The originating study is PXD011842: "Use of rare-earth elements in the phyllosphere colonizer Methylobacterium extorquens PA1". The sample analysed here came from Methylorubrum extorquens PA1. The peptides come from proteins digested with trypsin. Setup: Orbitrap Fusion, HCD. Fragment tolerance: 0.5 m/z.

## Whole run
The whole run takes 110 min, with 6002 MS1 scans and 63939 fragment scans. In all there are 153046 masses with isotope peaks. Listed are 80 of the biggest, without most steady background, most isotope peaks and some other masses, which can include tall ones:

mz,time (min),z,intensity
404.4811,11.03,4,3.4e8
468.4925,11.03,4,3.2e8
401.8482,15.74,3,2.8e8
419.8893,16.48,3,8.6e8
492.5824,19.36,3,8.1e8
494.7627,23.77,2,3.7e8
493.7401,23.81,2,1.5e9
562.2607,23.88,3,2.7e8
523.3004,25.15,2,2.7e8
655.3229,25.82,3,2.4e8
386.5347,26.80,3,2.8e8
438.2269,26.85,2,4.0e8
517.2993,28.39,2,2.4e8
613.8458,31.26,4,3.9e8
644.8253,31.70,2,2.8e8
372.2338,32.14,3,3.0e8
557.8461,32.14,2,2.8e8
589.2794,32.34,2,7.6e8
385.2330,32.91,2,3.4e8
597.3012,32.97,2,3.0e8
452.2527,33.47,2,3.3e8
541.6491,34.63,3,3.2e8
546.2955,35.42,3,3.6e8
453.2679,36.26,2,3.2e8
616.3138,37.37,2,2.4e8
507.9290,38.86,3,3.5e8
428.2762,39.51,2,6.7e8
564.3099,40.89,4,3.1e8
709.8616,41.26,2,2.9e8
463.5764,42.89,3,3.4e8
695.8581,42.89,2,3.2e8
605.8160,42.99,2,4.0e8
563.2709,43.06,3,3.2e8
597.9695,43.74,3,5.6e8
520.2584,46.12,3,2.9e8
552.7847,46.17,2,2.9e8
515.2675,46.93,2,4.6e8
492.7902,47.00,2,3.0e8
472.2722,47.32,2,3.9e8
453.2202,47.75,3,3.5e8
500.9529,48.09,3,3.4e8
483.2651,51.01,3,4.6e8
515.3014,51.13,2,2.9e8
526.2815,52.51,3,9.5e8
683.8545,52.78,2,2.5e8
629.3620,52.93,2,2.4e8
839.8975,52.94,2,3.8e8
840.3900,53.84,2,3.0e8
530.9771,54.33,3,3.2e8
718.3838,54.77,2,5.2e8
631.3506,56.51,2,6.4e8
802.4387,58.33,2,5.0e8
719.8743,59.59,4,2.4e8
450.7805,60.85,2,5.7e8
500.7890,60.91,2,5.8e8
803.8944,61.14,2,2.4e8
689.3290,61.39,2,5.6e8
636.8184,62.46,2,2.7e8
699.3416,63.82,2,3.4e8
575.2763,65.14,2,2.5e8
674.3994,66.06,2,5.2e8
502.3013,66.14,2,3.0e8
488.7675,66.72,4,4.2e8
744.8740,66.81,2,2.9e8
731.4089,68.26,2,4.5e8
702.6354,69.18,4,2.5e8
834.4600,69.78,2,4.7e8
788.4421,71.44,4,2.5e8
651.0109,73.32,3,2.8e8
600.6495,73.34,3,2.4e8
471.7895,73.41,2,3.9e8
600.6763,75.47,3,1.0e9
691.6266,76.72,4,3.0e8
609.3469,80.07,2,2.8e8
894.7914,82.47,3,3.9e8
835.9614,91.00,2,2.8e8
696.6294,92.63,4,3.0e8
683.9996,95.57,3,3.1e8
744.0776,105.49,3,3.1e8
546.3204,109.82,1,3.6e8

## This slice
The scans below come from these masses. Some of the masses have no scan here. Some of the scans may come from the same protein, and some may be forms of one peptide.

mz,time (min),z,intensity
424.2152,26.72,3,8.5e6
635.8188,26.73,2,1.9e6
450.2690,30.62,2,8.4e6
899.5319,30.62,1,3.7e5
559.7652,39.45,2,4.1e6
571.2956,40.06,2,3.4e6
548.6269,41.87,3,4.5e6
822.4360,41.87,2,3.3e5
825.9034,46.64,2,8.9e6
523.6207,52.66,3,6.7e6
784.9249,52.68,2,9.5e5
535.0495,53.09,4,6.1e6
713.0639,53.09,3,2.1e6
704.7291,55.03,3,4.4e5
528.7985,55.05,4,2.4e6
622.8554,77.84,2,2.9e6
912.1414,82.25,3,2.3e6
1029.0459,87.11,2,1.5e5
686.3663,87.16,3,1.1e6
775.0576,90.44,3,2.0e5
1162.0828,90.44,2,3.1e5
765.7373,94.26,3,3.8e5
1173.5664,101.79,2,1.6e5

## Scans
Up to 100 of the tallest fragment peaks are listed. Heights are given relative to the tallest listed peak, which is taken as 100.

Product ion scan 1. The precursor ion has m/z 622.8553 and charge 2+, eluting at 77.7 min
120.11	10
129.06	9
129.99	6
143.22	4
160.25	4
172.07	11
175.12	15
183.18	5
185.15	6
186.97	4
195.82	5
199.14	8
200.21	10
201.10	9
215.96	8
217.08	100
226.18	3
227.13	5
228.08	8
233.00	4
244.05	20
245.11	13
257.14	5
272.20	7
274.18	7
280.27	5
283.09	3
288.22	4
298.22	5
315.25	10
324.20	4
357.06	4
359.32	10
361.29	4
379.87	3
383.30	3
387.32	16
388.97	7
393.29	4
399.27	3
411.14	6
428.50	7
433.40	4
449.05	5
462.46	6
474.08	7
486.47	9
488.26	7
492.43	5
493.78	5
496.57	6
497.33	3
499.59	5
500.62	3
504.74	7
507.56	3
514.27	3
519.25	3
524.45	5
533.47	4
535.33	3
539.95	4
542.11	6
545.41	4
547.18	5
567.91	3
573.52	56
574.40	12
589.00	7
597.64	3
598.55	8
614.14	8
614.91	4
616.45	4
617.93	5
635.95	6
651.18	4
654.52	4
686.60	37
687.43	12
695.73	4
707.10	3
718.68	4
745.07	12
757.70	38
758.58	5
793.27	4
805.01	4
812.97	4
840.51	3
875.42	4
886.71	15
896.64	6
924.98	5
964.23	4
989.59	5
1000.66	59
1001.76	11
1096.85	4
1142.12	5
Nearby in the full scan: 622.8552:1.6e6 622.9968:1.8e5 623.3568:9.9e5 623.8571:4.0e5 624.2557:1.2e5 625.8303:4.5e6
Sequence: MLNEALSVLVR 0.99
What each peak is:
m/z 175.12: y1
m/z 217.08: a2
m/z 359.32: b3
m/z 387.32: y3
m/z 486.47: y4
m/z 488.26: b4
m/z 573.52: y5
m/z 574.40: y5 M+1
m/z 614.14: precursor-H2O²⁺
m/z 654.52: b6-H2O
m/z 686.60: y6
m/z 687.43: y6 M+1
m/z 757.70: y7
m/z 758.58: y7 M+1
m/z 840.51: b8-H2O
m/z 886.71: y8
m/z 1000.66: y9
m/z 1001.76: y9 M+1

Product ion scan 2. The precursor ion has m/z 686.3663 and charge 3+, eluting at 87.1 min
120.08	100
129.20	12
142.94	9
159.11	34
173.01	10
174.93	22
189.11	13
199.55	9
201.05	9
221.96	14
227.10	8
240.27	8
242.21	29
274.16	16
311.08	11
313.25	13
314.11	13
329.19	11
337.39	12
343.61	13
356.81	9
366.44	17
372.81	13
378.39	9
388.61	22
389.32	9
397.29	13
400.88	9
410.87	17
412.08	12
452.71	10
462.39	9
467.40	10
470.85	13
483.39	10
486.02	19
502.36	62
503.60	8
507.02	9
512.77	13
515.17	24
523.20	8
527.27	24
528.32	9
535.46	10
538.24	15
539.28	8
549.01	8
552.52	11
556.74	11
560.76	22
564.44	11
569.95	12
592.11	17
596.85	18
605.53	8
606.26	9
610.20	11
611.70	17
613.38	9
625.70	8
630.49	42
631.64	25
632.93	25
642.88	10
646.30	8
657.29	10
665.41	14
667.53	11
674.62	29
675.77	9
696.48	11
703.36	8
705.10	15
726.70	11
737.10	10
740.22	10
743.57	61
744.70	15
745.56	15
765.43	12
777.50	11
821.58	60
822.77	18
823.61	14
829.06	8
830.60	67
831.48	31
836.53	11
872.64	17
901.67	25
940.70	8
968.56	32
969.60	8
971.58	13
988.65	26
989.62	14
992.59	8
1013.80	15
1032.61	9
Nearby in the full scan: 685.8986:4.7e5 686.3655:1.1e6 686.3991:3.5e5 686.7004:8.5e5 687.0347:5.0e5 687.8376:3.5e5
Sequence: LRQEFFFTSASLQDLVR 0.99
What each peak is:
m/z 120.08: Imm-F
m/z 502.36: y4
m/z 535.46: b8²⁺
m/z 630.49: y5
m/z 743.57: y6
m/z 744.70: y6 M+1
m/z 821.58: b6
m/z 822.77: b6 M+1
m/z 830.60: y7
m/z 831.48: y7 M+1
m/z 901.67: y8
m/z 968.56: b7
m/z 969.60: b7 M+1
m/z 988.65: y9
m/z 989.62: y9 M+1

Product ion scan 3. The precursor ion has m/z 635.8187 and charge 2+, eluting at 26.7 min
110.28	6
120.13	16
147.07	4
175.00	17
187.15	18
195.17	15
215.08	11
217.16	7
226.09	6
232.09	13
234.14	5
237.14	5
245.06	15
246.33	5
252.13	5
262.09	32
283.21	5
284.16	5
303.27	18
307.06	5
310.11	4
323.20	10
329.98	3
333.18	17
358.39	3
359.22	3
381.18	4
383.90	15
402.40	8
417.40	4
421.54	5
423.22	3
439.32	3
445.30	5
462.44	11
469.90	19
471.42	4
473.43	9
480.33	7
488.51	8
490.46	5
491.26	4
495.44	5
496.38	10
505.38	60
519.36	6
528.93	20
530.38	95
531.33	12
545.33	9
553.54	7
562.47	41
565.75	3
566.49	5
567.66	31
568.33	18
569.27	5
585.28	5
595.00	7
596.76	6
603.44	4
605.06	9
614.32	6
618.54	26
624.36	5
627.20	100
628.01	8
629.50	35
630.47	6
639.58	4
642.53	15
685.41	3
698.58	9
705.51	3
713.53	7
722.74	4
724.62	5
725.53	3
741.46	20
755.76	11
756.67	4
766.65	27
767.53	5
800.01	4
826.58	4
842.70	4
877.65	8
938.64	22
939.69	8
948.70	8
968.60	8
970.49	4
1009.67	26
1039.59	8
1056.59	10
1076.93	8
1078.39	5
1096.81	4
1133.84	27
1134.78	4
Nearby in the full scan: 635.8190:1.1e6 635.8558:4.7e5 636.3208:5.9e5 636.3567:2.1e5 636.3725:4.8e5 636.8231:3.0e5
Sequence: FNAGDHVGAVAGR 0.99
What each peak is:
m/z 110.28: Imm-H
m/z 175.00: y1
m/z 232.09: y2
m/z 234.14: a2
m/z 245.06: b2-NH3
m/z 262.09: b2
m/z 303.27: y3
m/z 333.18: b3
m/z 383.90: y8²⁺
m/z 402.40: y4
m/z 469.90: y10²⁺
m/z 473.43: y5
m/z 505.38: b5
m/z 530.38: y6
m/z 531.33: y6 M+1
m/z 562.47: y12²⁺
m/z 624.36: b6-H2O
m/z 627.20: precursor-H2O²⁺
m/z 629.50: y7
m/z 630.47: y7 M+1
m/z 642.53: b6
m/z 741.46: b7
m/z 766.65: y8
m/z 767.53: y8 M+1
m/z 938.64: y10
m/z 939.69: y10 M+1
m/z 968.60: b10
m/z 1009.67: y11
m/z 1039.59: b11
m/z 1096.81: b12

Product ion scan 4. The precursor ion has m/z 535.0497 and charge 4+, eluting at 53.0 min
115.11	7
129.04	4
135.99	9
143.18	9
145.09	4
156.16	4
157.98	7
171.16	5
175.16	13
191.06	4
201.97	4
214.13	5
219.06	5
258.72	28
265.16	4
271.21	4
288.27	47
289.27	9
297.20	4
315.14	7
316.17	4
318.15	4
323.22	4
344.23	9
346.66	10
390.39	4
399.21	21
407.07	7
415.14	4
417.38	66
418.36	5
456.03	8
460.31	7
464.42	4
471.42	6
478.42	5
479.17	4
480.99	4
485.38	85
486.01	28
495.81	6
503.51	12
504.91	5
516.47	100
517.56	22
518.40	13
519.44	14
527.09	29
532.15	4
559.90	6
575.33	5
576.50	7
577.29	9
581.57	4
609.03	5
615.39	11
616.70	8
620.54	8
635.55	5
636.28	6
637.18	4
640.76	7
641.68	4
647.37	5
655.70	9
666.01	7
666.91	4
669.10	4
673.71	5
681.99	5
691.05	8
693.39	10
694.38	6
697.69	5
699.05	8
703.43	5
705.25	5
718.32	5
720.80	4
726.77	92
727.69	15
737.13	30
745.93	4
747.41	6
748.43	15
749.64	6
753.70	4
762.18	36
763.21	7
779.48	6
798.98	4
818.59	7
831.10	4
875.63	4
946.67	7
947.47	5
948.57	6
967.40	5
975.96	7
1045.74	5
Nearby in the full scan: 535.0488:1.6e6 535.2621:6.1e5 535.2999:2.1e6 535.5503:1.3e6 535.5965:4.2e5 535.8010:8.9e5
Sequence: AAATYVKPLHVAGGDAVVELR 0.99
What each peak is:
m/z 115.11: a2
m/z 135.99: Imm-Y
m/z 143.18: b2
m/z 175.16: y1
m/z 214.13: b3
m/z 258.72: y4²⁺
m/z 288.27: y2
m/z 315.14: b4
m/z 399.21: y3-H2O
m/z 417.38: y3
m/z 418.36: y3 M+1
m/z 516.47: y4
m/z 517.56: y4 M+1
m/z 527.09: b10²⁺
m/z 577.29: b6
m/z 615.39: y5
m/z 726.77: b15²⁺
m/z 762.18: b16²⁺

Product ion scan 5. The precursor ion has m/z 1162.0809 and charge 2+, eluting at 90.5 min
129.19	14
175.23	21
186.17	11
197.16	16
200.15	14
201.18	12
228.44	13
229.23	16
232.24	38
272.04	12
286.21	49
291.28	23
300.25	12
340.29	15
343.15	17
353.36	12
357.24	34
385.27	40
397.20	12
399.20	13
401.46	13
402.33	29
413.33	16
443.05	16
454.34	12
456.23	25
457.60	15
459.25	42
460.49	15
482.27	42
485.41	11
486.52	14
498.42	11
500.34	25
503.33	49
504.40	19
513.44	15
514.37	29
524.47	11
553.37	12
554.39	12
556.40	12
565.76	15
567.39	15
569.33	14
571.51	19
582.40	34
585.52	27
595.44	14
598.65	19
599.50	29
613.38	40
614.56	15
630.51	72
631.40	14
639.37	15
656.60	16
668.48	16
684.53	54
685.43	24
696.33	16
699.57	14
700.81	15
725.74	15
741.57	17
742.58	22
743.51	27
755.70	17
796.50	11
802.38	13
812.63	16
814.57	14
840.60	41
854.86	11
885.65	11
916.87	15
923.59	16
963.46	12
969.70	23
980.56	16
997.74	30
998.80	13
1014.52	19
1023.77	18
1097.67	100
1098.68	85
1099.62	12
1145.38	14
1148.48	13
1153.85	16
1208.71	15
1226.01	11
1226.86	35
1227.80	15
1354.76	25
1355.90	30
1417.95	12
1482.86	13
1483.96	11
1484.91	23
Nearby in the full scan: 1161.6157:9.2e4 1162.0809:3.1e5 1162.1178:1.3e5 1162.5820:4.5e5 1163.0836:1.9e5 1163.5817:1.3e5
Sequence: DLGVDLAGVEGAEPDAALGNGGLGR 0.99
What each peak is:
m/z 175.23: y1
m/z 229.23: b2
m/z 232.24: y2
m/z 286.21: b3
m/z 385.27: b4
m/z 402.33: y4
m/z 459.25: y5
m/z 482.27: b5-H2O
m/z 500.34: b5
m/z 556.40: y6-NH3
m/z 595.44: b6-H2O
m/z 613.38: b6
m/z 614.56: b6 M+1
m/z 630.51: y7
m/z 631.40: y7 M+1
m/z 684.53: b7
m/z 685.43: b7 M+1
m/z 741.57: b8
m/z 742.58: y16²⁺
m/z 743.51: y8
m/z 796.50: y9-H2O
m/z 812.63: a9
m/z 814.57: y9
m/z 840.60: b9
m/z 885.65: y10
m/z 969.70: b10
m/z 1097.67: y12
m/z 1098.68: y12 M+1
m/z 1208.71: b13-H2O or y13-H2O
m/z 1226.86: y13 or b13
m/z 1354.76: y15

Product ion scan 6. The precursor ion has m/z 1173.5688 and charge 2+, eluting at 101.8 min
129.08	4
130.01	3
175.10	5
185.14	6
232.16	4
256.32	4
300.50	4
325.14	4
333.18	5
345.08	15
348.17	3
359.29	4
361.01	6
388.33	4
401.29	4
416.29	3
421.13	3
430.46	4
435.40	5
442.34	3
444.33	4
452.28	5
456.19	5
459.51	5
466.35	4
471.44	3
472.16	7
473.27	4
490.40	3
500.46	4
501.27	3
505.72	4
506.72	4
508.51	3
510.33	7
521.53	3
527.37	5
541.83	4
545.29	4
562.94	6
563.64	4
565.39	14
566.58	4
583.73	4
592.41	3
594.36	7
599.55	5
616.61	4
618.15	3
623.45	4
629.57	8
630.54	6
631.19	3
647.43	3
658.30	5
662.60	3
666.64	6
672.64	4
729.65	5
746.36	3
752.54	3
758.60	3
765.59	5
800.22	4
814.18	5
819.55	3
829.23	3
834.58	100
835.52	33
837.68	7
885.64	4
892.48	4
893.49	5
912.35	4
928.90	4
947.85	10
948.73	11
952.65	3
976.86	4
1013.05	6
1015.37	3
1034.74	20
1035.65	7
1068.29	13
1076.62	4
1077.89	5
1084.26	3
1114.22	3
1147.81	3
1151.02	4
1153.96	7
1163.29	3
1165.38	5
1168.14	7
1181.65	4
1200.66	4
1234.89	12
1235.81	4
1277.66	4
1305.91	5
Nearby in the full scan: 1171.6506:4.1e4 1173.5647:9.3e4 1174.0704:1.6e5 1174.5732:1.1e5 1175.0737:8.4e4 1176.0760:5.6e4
Sequence: LAAC[Carbamidomethyl]FMESMASLSIPATGYGIR 0.99
What each peak is:
m/z 175.10: y1
m/z 185.14: b2
m/z 256.32: b3
m/z 345.08: y3
m/z 388.33: a4
m/z 416.29: b4
m/z 490.40: y4-H2O
m/z 508.51: y4
m/z 545.29: b5-H2O
m/z 565.39: y5
m/z 566.58: y5 M+1
m/z 834.58: y8
m/z 835.52: y8 M+1
m/z 947.85: y9
m/z 1034.74: y10
m/z 1035.65: y10 M+1
m/z 1147.81: y11
m/z 1181.65: b11-H2O
m/z 1234.89: y12
m/z 1235.81: y12 M+1
m/z 1305.91: y13

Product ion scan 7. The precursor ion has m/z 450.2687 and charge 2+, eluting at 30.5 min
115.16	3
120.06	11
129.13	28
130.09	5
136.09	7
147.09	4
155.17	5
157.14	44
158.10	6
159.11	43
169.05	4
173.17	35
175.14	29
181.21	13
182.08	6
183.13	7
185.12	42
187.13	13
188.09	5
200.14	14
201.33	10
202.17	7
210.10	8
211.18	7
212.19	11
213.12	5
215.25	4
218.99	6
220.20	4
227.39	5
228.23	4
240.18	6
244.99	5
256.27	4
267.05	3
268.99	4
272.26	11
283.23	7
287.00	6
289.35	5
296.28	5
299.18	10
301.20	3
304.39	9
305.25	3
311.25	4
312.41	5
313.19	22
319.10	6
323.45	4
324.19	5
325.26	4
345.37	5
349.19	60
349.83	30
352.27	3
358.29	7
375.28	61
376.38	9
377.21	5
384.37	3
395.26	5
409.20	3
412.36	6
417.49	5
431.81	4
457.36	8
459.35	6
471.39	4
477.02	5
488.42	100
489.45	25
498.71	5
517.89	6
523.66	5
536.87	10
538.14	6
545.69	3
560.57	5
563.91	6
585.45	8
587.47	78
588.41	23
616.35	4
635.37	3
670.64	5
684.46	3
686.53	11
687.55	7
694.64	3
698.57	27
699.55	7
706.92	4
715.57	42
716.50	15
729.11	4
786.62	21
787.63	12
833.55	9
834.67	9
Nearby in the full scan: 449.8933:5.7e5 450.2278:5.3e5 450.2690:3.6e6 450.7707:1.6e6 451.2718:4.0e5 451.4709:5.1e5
Sequence: LAQVIAER 0.99
What each peak is:
m/z 157.14: a2
m/z 175.14: y1
m/z 185.12: b2
m/z 296.28: b3-NH3
m/z 304.39: y2
m/z 313.19: b3
m/z 375.28: y3
m/z 376.38: y3 M+1
m/z 412.36: b4
m/z 488.42: y4
m/z 489.45: y4 M+1
m/z 587.47: y5
m/z 588.41: y5 M+1
m/z 715.57: y6
m/z 716.50: y6 M+1
m/z 786.62: y7
m/z 787.63: y7 M+1

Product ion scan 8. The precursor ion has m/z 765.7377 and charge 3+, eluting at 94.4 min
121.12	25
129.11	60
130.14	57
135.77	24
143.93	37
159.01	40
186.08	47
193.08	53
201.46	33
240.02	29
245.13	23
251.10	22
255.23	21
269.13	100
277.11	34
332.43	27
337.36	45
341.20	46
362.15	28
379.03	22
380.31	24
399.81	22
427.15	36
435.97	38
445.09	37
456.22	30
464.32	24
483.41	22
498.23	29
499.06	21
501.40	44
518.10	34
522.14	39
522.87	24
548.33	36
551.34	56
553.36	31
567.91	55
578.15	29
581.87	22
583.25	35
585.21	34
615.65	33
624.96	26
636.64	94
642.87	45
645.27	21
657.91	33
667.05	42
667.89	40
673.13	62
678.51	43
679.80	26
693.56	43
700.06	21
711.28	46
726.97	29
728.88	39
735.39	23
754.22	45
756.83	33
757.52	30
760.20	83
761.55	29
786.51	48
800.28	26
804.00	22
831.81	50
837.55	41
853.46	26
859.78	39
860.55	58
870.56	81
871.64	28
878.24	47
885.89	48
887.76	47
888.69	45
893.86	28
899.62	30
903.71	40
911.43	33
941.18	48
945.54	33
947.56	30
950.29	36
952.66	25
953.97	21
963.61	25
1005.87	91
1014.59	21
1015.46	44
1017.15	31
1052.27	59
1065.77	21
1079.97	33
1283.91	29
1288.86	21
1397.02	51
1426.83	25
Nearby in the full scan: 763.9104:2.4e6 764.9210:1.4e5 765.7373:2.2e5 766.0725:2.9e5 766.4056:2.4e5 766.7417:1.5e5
Sequence: HMQIIYLINWLHLEEQSK 0.95
What each peak is:
m/z 159.01: Imm-W
m/z 251.10: b2-H2O
m/z 269.13: b2
m/z 362.15: y3
m/z 380.31: b3-NH3
m/z 585.21: y9²⁺
m/z 760.20: precursor-H2O³⁺
m/z 786.51: b6
m/z 853.46: y7-NH3
m/z 870.56: y7
m/z 871.64: y7 M+1
m/z 893.86: y14²⁺
m/z 899.62: b7
m/z 950.29: y15²⁺
m/z 1079.97: y17²⁺
m/z 1283.91: y10
m/z 1397.02: y11

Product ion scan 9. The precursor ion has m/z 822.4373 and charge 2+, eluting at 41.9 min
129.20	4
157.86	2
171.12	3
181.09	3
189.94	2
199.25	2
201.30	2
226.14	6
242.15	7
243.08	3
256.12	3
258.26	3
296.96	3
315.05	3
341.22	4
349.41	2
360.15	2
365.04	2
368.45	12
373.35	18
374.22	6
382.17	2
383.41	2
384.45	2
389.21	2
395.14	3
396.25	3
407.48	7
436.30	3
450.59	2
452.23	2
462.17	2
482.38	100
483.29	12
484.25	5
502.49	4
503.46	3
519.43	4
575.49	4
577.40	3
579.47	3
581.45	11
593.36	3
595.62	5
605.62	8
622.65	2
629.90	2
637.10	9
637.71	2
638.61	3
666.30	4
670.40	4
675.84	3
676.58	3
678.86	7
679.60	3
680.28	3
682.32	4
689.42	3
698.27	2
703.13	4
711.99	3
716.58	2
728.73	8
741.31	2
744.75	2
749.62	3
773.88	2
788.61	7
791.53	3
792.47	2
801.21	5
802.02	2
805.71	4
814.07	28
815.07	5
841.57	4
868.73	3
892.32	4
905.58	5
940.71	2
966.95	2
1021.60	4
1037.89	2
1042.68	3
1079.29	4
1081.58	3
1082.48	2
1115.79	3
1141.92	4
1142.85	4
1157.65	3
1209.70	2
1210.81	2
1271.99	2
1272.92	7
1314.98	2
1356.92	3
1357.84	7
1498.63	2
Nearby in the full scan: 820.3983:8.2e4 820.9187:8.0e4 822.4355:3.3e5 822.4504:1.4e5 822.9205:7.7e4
Sequence: STVFKDLHTIEPEK 0.99
What each peak is:
m/z 129.20: y1-H2O
m/z 171.12: b2-H2O
m/z 373.35: y3
m/z 374.22: y3 M+1
m/z 716.58: y6
m/z 728.73: y12²⁺
m/z 791.53: b7
m/z 1081.58: y9
m/z 1082.48: y9 M+1
m/z 1209.70: y10

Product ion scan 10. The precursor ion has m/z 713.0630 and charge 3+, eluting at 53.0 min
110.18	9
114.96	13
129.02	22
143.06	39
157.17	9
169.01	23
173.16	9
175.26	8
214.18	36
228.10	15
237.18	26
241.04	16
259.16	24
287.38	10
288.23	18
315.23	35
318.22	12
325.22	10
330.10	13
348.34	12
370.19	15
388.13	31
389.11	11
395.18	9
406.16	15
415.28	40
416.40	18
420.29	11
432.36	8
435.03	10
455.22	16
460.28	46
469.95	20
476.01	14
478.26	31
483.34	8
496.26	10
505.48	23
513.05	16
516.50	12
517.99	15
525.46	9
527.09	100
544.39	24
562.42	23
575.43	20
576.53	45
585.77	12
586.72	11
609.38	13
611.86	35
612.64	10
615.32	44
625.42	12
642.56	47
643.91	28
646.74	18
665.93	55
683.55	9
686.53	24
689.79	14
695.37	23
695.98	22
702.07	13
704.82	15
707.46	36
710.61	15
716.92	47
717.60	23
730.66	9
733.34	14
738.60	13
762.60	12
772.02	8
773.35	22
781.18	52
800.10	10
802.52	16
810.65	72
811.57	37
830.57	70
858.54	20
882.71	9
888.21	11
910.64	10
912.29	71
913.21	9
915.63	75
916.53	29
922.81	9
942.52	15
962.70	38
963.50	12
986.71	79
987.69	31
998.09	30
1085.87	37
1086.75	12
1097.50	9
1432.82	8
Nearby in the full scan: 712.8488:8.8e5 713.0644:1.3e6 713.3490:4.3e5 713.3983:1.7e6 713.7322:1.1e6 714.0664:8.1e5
The same neutral mass as scan 4, at another charge and at about the same time. Recurring here: scan 4's b2, b3, b4, b10²⁺, y1, y2, y4 and y5.
Sequence: AAATYVKPLHVAGGDAVVELR 0.99
What each peak is:
m/z 110.18: Imm-H
m/z 143.06: b2
m/z 157.17: y1-H2O
m/z 175.26: y1
m/z 214.18: b3
m/z 288.23: y2
m/z 315.23: b4
m/z 460.28: b5-H2O
m/z 478.26: b5
m/z 516.50: y4
m/z 517.99: b10-H2O²⁺
m/z 527.09: b10²⁺
m/z 576.53: b11²⁺
m/z 611.86: y12²⁺ or b12²⁺
m/z 615.32: y5
m/z 665.93: y19³⁺
m/z 686.53: y6
m/z 707.46: precursor-H2O³⁺
m/z 716.92: y14²⁺
m/z 781.18: y15²⁺
m/z 802.52: b8
m/z 830.57: y16²⁺
m/z 858.54: y8
m/z 912.29: y17²⁺
m/z 915.63: y9 or b9
m/z 962.70: y18²⁺
m/z 986.71: y10
m/z 987.69: y10 M+1
m/z 998.09: y19²⁺
m/z 1085.87: y11
m/z 1086.75: y11 M+1
m/z 1432.82: y14

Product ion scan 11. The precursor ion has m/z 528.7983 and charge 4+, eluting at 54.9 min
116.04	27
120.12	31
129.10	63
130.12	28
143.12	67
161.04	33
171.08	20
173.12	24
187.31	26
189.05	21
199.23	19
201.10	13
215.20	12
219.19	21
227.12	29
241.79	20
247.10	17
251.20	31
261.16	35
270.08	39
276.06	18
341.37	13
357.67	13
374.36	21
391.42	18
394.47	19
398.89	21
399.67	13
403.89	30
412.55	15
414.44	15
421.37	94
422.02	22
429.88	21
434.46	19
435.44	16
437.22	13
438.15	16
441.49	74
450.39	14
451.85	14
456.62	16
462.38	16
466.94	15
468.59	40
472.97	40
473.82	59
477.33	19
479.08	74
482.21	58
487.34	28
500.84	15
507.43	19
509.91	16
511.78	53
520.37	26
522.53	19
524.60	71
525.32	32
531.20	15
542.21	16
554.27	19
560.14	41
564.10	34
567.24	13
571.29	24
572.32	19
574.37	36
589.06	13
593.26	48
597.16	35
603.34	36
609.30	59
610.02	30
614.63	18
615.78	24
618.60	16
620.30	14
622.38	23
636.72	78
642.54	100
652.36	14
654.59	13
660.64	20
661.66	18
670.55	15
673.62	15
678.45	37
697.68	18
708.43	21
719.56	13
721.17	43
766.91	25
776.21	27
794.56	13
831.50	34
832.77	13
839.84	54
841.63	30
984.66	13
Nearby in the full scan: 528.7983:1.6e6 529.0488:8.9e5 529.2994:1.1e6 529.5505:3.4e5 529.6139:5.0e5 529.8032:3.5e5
Sequence: STVFKDLHTIEPEKILNK 0.98
What each peak is:
m/z 120.12: Imm-F
m/z 129.10: y1-H2O
m/z 161.04: a2
m/z 171.08: b2-H2O
m/z 189.05: b2
m/z 261.16: y2
m/z 374.36: y3
m/z 421.37: y7²⁺
m/z 441.49: y11³⁺
m/z 479.08: y12³⁺
m/z 487.34: y4
m/z 524.60: precursor-H2O⁴⁺
m/z 560.14: y14³⁺
m/z 593.26: y10²⁺
m/z 609.30: y15³⁺
m/z 636.72: b11²⁺
m/z 678.45: b6
m/z 839.84: y14²⁺
m/z 841.63: y7

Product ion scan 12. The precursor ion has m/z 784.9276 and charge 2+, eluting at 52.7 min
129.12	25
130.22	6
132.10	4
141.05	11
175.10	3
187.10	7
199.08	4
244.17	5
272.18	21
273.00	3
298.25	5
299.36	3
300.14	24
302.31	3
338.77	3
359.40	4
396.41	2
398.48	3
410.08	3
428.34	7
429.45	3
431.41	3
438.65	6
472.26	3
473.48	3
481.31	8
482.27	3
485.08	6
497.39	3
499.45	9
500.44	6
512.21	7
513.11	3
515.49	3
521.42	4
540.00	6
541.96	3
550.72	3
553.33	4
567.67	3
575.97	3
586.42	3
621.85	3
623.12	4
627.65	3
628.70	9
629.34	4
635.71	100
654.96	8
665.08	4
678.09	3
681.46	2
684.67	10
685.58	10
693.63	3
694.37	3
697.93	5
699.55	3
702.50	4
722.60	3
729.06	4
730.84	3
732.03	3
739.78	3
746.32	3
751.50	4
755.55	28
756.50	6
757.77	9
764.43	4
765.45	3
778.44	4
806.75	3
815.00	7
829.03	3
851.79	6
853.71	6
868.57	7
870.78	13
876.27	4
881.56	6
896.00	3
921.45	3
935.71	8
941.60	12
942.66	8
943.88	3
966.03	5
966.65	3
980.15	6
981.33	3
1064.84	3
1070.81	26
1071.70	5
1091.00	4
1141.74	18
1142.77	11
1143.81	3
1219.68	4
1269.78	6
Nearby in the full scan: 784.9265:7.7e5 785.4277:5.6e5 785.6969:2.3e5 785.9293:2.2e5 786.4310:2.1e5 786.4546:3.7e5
Sequence: LWKAEADAPVELAR 0.99
What each peak is:
m/z 272.18: a2
m/z 300.14: b2
m/z 359.40: y3
m/z 428.34: b3
m/z 499.45: b4
m/z 628.70: b5
m/z 635.71: y12²⁺
m/z 681.46: b6-H2O
m/z 684.67: y6
m/z 699.55: b6
m/z 755.55: y7
m/z 756.50: y7 M+1
m/z 868.57: b8-NH3
m/z 870.78: y8
m/z 941.60: y9
m/z 942.66: y9 M+1
m/z 1070.81: y10
m/z 1071.70: y10 M+1
m/z 1141.74: y11
m/z 1142.77: y11 M+1
m/z 1269.78: y12

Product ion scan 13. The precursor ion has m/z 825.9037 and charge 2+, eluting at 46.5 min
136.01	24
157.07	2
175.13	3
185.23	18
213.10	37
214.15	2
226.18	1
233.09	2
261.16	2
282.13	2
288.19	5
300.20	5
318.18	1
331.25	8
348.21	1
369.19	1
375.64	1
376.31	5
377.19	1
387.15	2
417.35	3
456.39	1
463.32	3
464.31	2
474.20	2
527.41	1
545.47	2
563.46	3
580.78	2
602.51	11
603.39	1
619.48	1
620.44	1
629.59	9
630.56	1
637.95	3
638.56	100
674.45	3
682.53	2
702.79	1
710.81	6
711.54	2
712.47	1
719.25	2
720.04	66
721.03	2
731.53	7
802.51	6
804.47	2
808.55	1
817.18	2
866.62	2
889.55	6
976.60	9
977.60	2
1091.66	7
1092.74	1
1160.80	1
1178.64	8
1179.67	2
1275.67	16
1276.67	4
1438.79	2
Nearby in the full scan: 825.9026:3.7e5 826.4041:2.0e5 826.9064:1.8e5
Sequence: VLYPSDSSAEGQELR 0.99
What each peak is:
m/z 136.01: Imm-Y
m/z 157.07: y1-H2O
m/z 175.13: y1
m/z 185.23: a2
m/z 213.10: b2
m/z 288.19: y2
m/z 376.31: b3
m/z 377.19: b3 M+1
m/z 417.35: y3
m/z 545.47: y4
m/z 602.51: y5
m/z 603.39: y5 M+1
m/z 629.59: y12-H2O²⁺
m/z 638.56: y12²⁺
m/z 720.04: y13²⁺
m/z 731.53: y6
m/z 802.51: y7
m/z 817.18: precursor-H2O²⁺
m/z 889.55: y8
m/z 976.60: y9
m/z 977.60: y9 M+1
m/z 1091.66: y10
m/z 1092.74: y10 M+1
m/z 1178.64: y11
m/z 1179.67: y11 M+1
m/z 1275.67: y12
m/z 1276.67: y12 M+1

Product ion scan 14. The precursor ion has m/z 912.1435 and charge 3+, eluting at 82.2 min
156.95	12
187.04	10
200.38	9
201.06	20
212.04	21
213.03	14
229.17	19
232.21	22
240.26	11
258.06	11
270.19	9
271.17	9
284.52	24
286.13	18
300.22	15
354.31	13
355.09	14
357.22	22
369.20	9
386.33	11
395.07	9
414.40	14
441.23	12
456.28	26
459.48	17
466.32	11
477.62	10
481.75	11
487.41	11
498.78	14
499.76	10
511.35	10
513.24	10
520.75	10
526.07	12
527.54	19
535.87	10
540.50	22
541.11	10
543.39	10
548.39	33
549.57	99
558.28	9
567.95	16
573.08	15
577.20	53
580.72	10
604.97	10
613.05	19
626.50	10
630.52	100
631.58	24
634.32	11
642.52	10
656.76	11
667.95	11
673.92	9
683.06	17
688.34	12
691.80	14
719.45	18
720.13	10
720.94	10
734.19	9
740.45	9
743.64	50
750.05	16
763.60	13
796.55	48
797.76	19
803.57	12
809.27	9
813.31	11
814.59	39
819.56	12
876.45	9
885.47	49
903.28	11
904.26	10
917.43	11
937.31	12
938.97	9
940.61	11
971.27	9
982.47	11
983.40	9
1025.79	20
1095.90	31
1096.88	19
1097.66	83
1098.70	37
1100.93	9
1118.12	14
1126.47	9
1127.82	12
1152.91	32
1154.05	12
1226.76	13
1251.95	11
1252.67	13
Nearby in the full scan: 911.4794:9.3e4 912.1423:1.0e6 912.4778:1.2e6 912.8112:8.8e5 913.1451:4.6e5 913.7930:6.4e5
Compared with scan 5, the neutral mass is about 411.26 Da heavier. Recurring here: that scan's y2, y5, y7, y8, y9, y10 and y12. Moved by the same mass: scan 5's b4 to 796.55 (b8 here), b8 to 1152.91 (b12 here), b9 to 1251.95 (b13 here).
Sequence: AALRDLGVDLAGVEGAEPDAALGNGGLGR 0.99
What each peak is:
m/z 232.21: y2
m/z 459.48: y5
m/z 527.54: b5
m/z 548.39: b11²⁺
m/z 549.57: y12²⁺
m/z 577.20: b12²⁺
m/z 626.50: b13²⁺
m/z 630.52: y7
m/z 631.58: y7 M+1
m/z 719.45: b15²⁺
m/z 743.64: y8
m/z 796.55: b8
m/z 814.59: y9
m/z 819.56: b17²⁺
m/z 885.47: y10
m/z 1095.90: b11 or y24-H2O²⁺
m/z 1097.66: y12
m/z 1098.70: y12 M+1
m/z 1152.91: b12
m/z 1154.05: b12 M+1
m/z 1226.76: y13
m/z 1251.95: b13

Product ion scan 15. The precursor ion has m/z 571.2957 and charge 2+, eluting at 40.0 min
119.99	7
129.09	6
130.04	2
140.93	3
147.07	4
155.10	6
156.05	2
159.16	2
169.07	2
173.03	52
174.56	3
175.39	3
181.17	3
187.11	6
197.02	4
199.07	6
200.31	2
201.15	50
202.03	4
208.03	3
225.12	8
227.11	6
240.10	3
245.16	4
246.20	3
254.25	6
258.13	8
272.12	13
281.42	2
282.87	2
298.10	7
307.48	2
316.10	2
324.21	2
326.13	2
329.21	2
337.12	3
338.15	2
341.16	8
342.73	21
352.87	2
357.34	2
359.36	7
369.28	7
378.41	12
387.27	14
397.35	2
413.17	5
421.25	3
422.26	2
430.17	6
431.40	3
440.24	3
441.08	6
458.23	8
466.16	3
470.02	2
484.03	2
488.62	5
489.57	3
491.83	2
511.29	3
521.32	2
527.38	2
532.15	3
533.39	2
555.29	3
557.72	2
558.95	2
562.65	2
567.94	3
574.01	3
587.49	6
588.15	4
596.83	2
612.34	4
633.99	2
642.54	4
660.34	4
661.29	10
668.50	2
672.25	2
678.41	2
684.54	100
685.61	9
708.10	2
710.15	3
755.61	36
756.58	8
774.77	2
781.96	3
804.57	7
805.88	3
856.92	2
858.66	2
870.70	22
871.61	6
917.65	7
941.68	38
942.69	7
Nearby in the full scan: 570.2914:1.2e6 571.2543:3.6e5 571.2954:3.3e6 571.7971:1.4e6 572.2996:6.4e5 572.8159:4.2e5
Against scan 12, the neutral mass is about 427.26 Da lighter. Recurring here: that scan's y6, y7, y8 and y9. Moved by the same mass: scan 12's b5 to 201.15 (b2 here), b6 to 272.12 (b3 here).
Sequence: AEADAPVELAR 0.99
What each peak is:
m/z 173.03: a2
m/z 201.15: b2
m/z 254.25: b3-H2O
m/z 272.12: b3
m/z 341.16: y3-H2O
m/z 342.73: y6²⁺
m/z 369.28: b4-H2O
m/z 378.41: y7²⁺
m/z 387.27: b4
m/z 440.24: b5-H2O
m/z 458.23: b5
m/z 555.29: b6
m/z 587.49: y5
m/z 684.54: y6
m/z 685.61: y6 M+1
m/z 755.61: y7
m/z 756.58: y7 M+1
m/z 870.70: y8
m/z 871.61: y8 M+1
m/z 941.68: y9
m/z 942.69: y9 M+1

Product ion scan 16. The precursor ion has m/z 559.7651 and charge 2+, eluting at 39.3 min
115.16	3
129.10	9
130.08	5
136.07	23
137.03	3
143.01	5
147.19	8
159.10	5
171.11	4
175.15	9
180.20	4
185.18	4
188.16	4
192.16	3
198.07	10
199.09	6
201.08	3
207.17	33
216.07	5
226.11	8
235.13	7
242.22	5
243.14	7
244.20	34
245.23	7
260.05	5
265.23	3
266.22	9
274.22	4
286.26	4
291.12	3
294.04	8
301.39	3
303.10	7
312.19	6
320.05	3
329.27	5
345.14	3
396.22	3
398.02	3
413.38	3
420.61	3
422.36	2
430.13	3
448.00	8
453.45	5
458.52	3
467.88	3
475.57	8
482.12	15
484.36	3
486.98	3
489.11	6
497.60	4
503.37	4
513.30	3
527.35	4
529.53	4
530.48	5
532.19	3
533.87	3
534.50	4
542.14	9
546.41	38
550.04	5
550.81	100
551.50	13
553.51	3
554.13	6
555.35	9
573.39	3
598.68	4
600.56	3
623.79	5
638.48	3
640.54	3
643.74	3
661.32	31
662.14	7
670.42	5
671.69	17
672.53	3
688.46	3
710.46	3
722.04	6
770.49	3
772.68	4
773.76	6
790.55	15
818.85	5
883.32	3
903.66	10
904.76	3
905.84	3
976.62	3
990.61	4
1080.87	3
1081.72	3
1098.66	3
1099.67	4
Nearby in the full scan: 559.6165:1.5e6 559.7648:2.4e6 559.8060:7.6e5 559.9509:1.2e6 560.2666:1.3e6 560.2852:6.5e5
Sequence: QSLEDGWQR 0.99
What each peak is:
m/z 159.10: Imm-W
m/z 175.15: y1
m/z 188.16: a2
m/z 198.07: b2-H2O
m/z 216.07: b2
m/z 286.26: y2-NH3
m/z 303.10: y2
m/z 312.19: b3-NH3
m/z 329.27: b3
m/z 546.41: y4
m/z 550.81: precursor-H2O²⁺
m/z 555.35: b5-H2O
m/z 573.39: b5
m/z 661.32: y5
m/z 662.14: y5 M+1
m/z 790.55: y6
m/z 903.66: y7
m/z 904.76: y7 M+1
m/z 990.61: y8

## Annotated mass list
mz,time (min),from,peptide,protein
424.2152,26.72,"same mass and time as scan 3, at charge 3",FNAGDHVGAVAGR,glgP
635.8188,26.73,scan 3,FNAGDHVGAVAGR,glgP
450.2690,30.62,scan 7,LAQVIAER,glgP
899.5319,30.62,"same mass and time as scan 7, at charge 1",LAQVIAER,glgP
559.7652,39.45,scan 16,QSLEDGWQR,glgP
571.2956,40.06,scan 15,AEADAPVELAR,glgP
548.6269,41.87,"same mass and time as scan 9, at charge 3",STVFKDLHTIEPEK,glgP
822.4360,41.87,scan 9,STVFKDLHTIEPEK,glgP
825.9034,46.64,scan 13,VLYPSDSSAEGQELR,glgP
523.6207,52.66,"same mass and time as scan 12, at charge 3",LWKAEADAPVELAR,glgP
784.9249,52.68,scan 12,LWKAEADAPVELAR,glgP
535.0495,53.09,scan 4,AAATYVKPLHVAGGDAVVELR,glgP
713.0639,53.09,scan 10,AAATYVKPLHVAGGDAVVELR,glgP
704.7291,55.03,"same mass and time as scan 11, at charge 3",STVFKDLHTIEPEKILNK,glgP
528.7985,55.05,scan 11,STVFKDLHTIEPEKILNK,glgP
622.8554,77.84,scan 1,MLNEALSVLVR,glgP
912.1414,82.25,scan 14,AALRDLGVDLAGVEGAEPDAALGNGGLGR,glgP
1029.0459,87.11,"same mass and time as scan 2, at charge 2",LRQEFFFTSASLQDLVR,glgP
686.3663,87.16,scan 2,LRQEFFFTSASLQDLVR,glgP
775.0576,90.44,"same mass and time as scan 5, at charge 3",DLGVDLAGVEGAEPDAALGNGGLGR,glgP
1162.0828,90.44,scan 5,DLGVDLAGVEGAEPDAALGNGGLGR,glgP
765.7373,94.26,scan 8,HMQIIYLINWLHLEEQSK,glgP
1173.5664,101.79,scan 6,LAAC[Carbamidomethyl]FMESMASLSIPATGYGIR,glgP

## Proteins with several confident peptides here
- Scans 1, 2, 3, 4, 5, 6, 7, 8, 9, 10, 11, 12, 13, 14, 15 and 16: 15 peptides of Alpha-1,4 glucan phosphorylase (glgP, A0A2N9AT72, Methylorubrum extorquens). These scans cover residues 1-11, 27-47, 127-177, 185-193, 265-291, 300-331, 413-430, 479-496 and 559-566 of its 844 residues.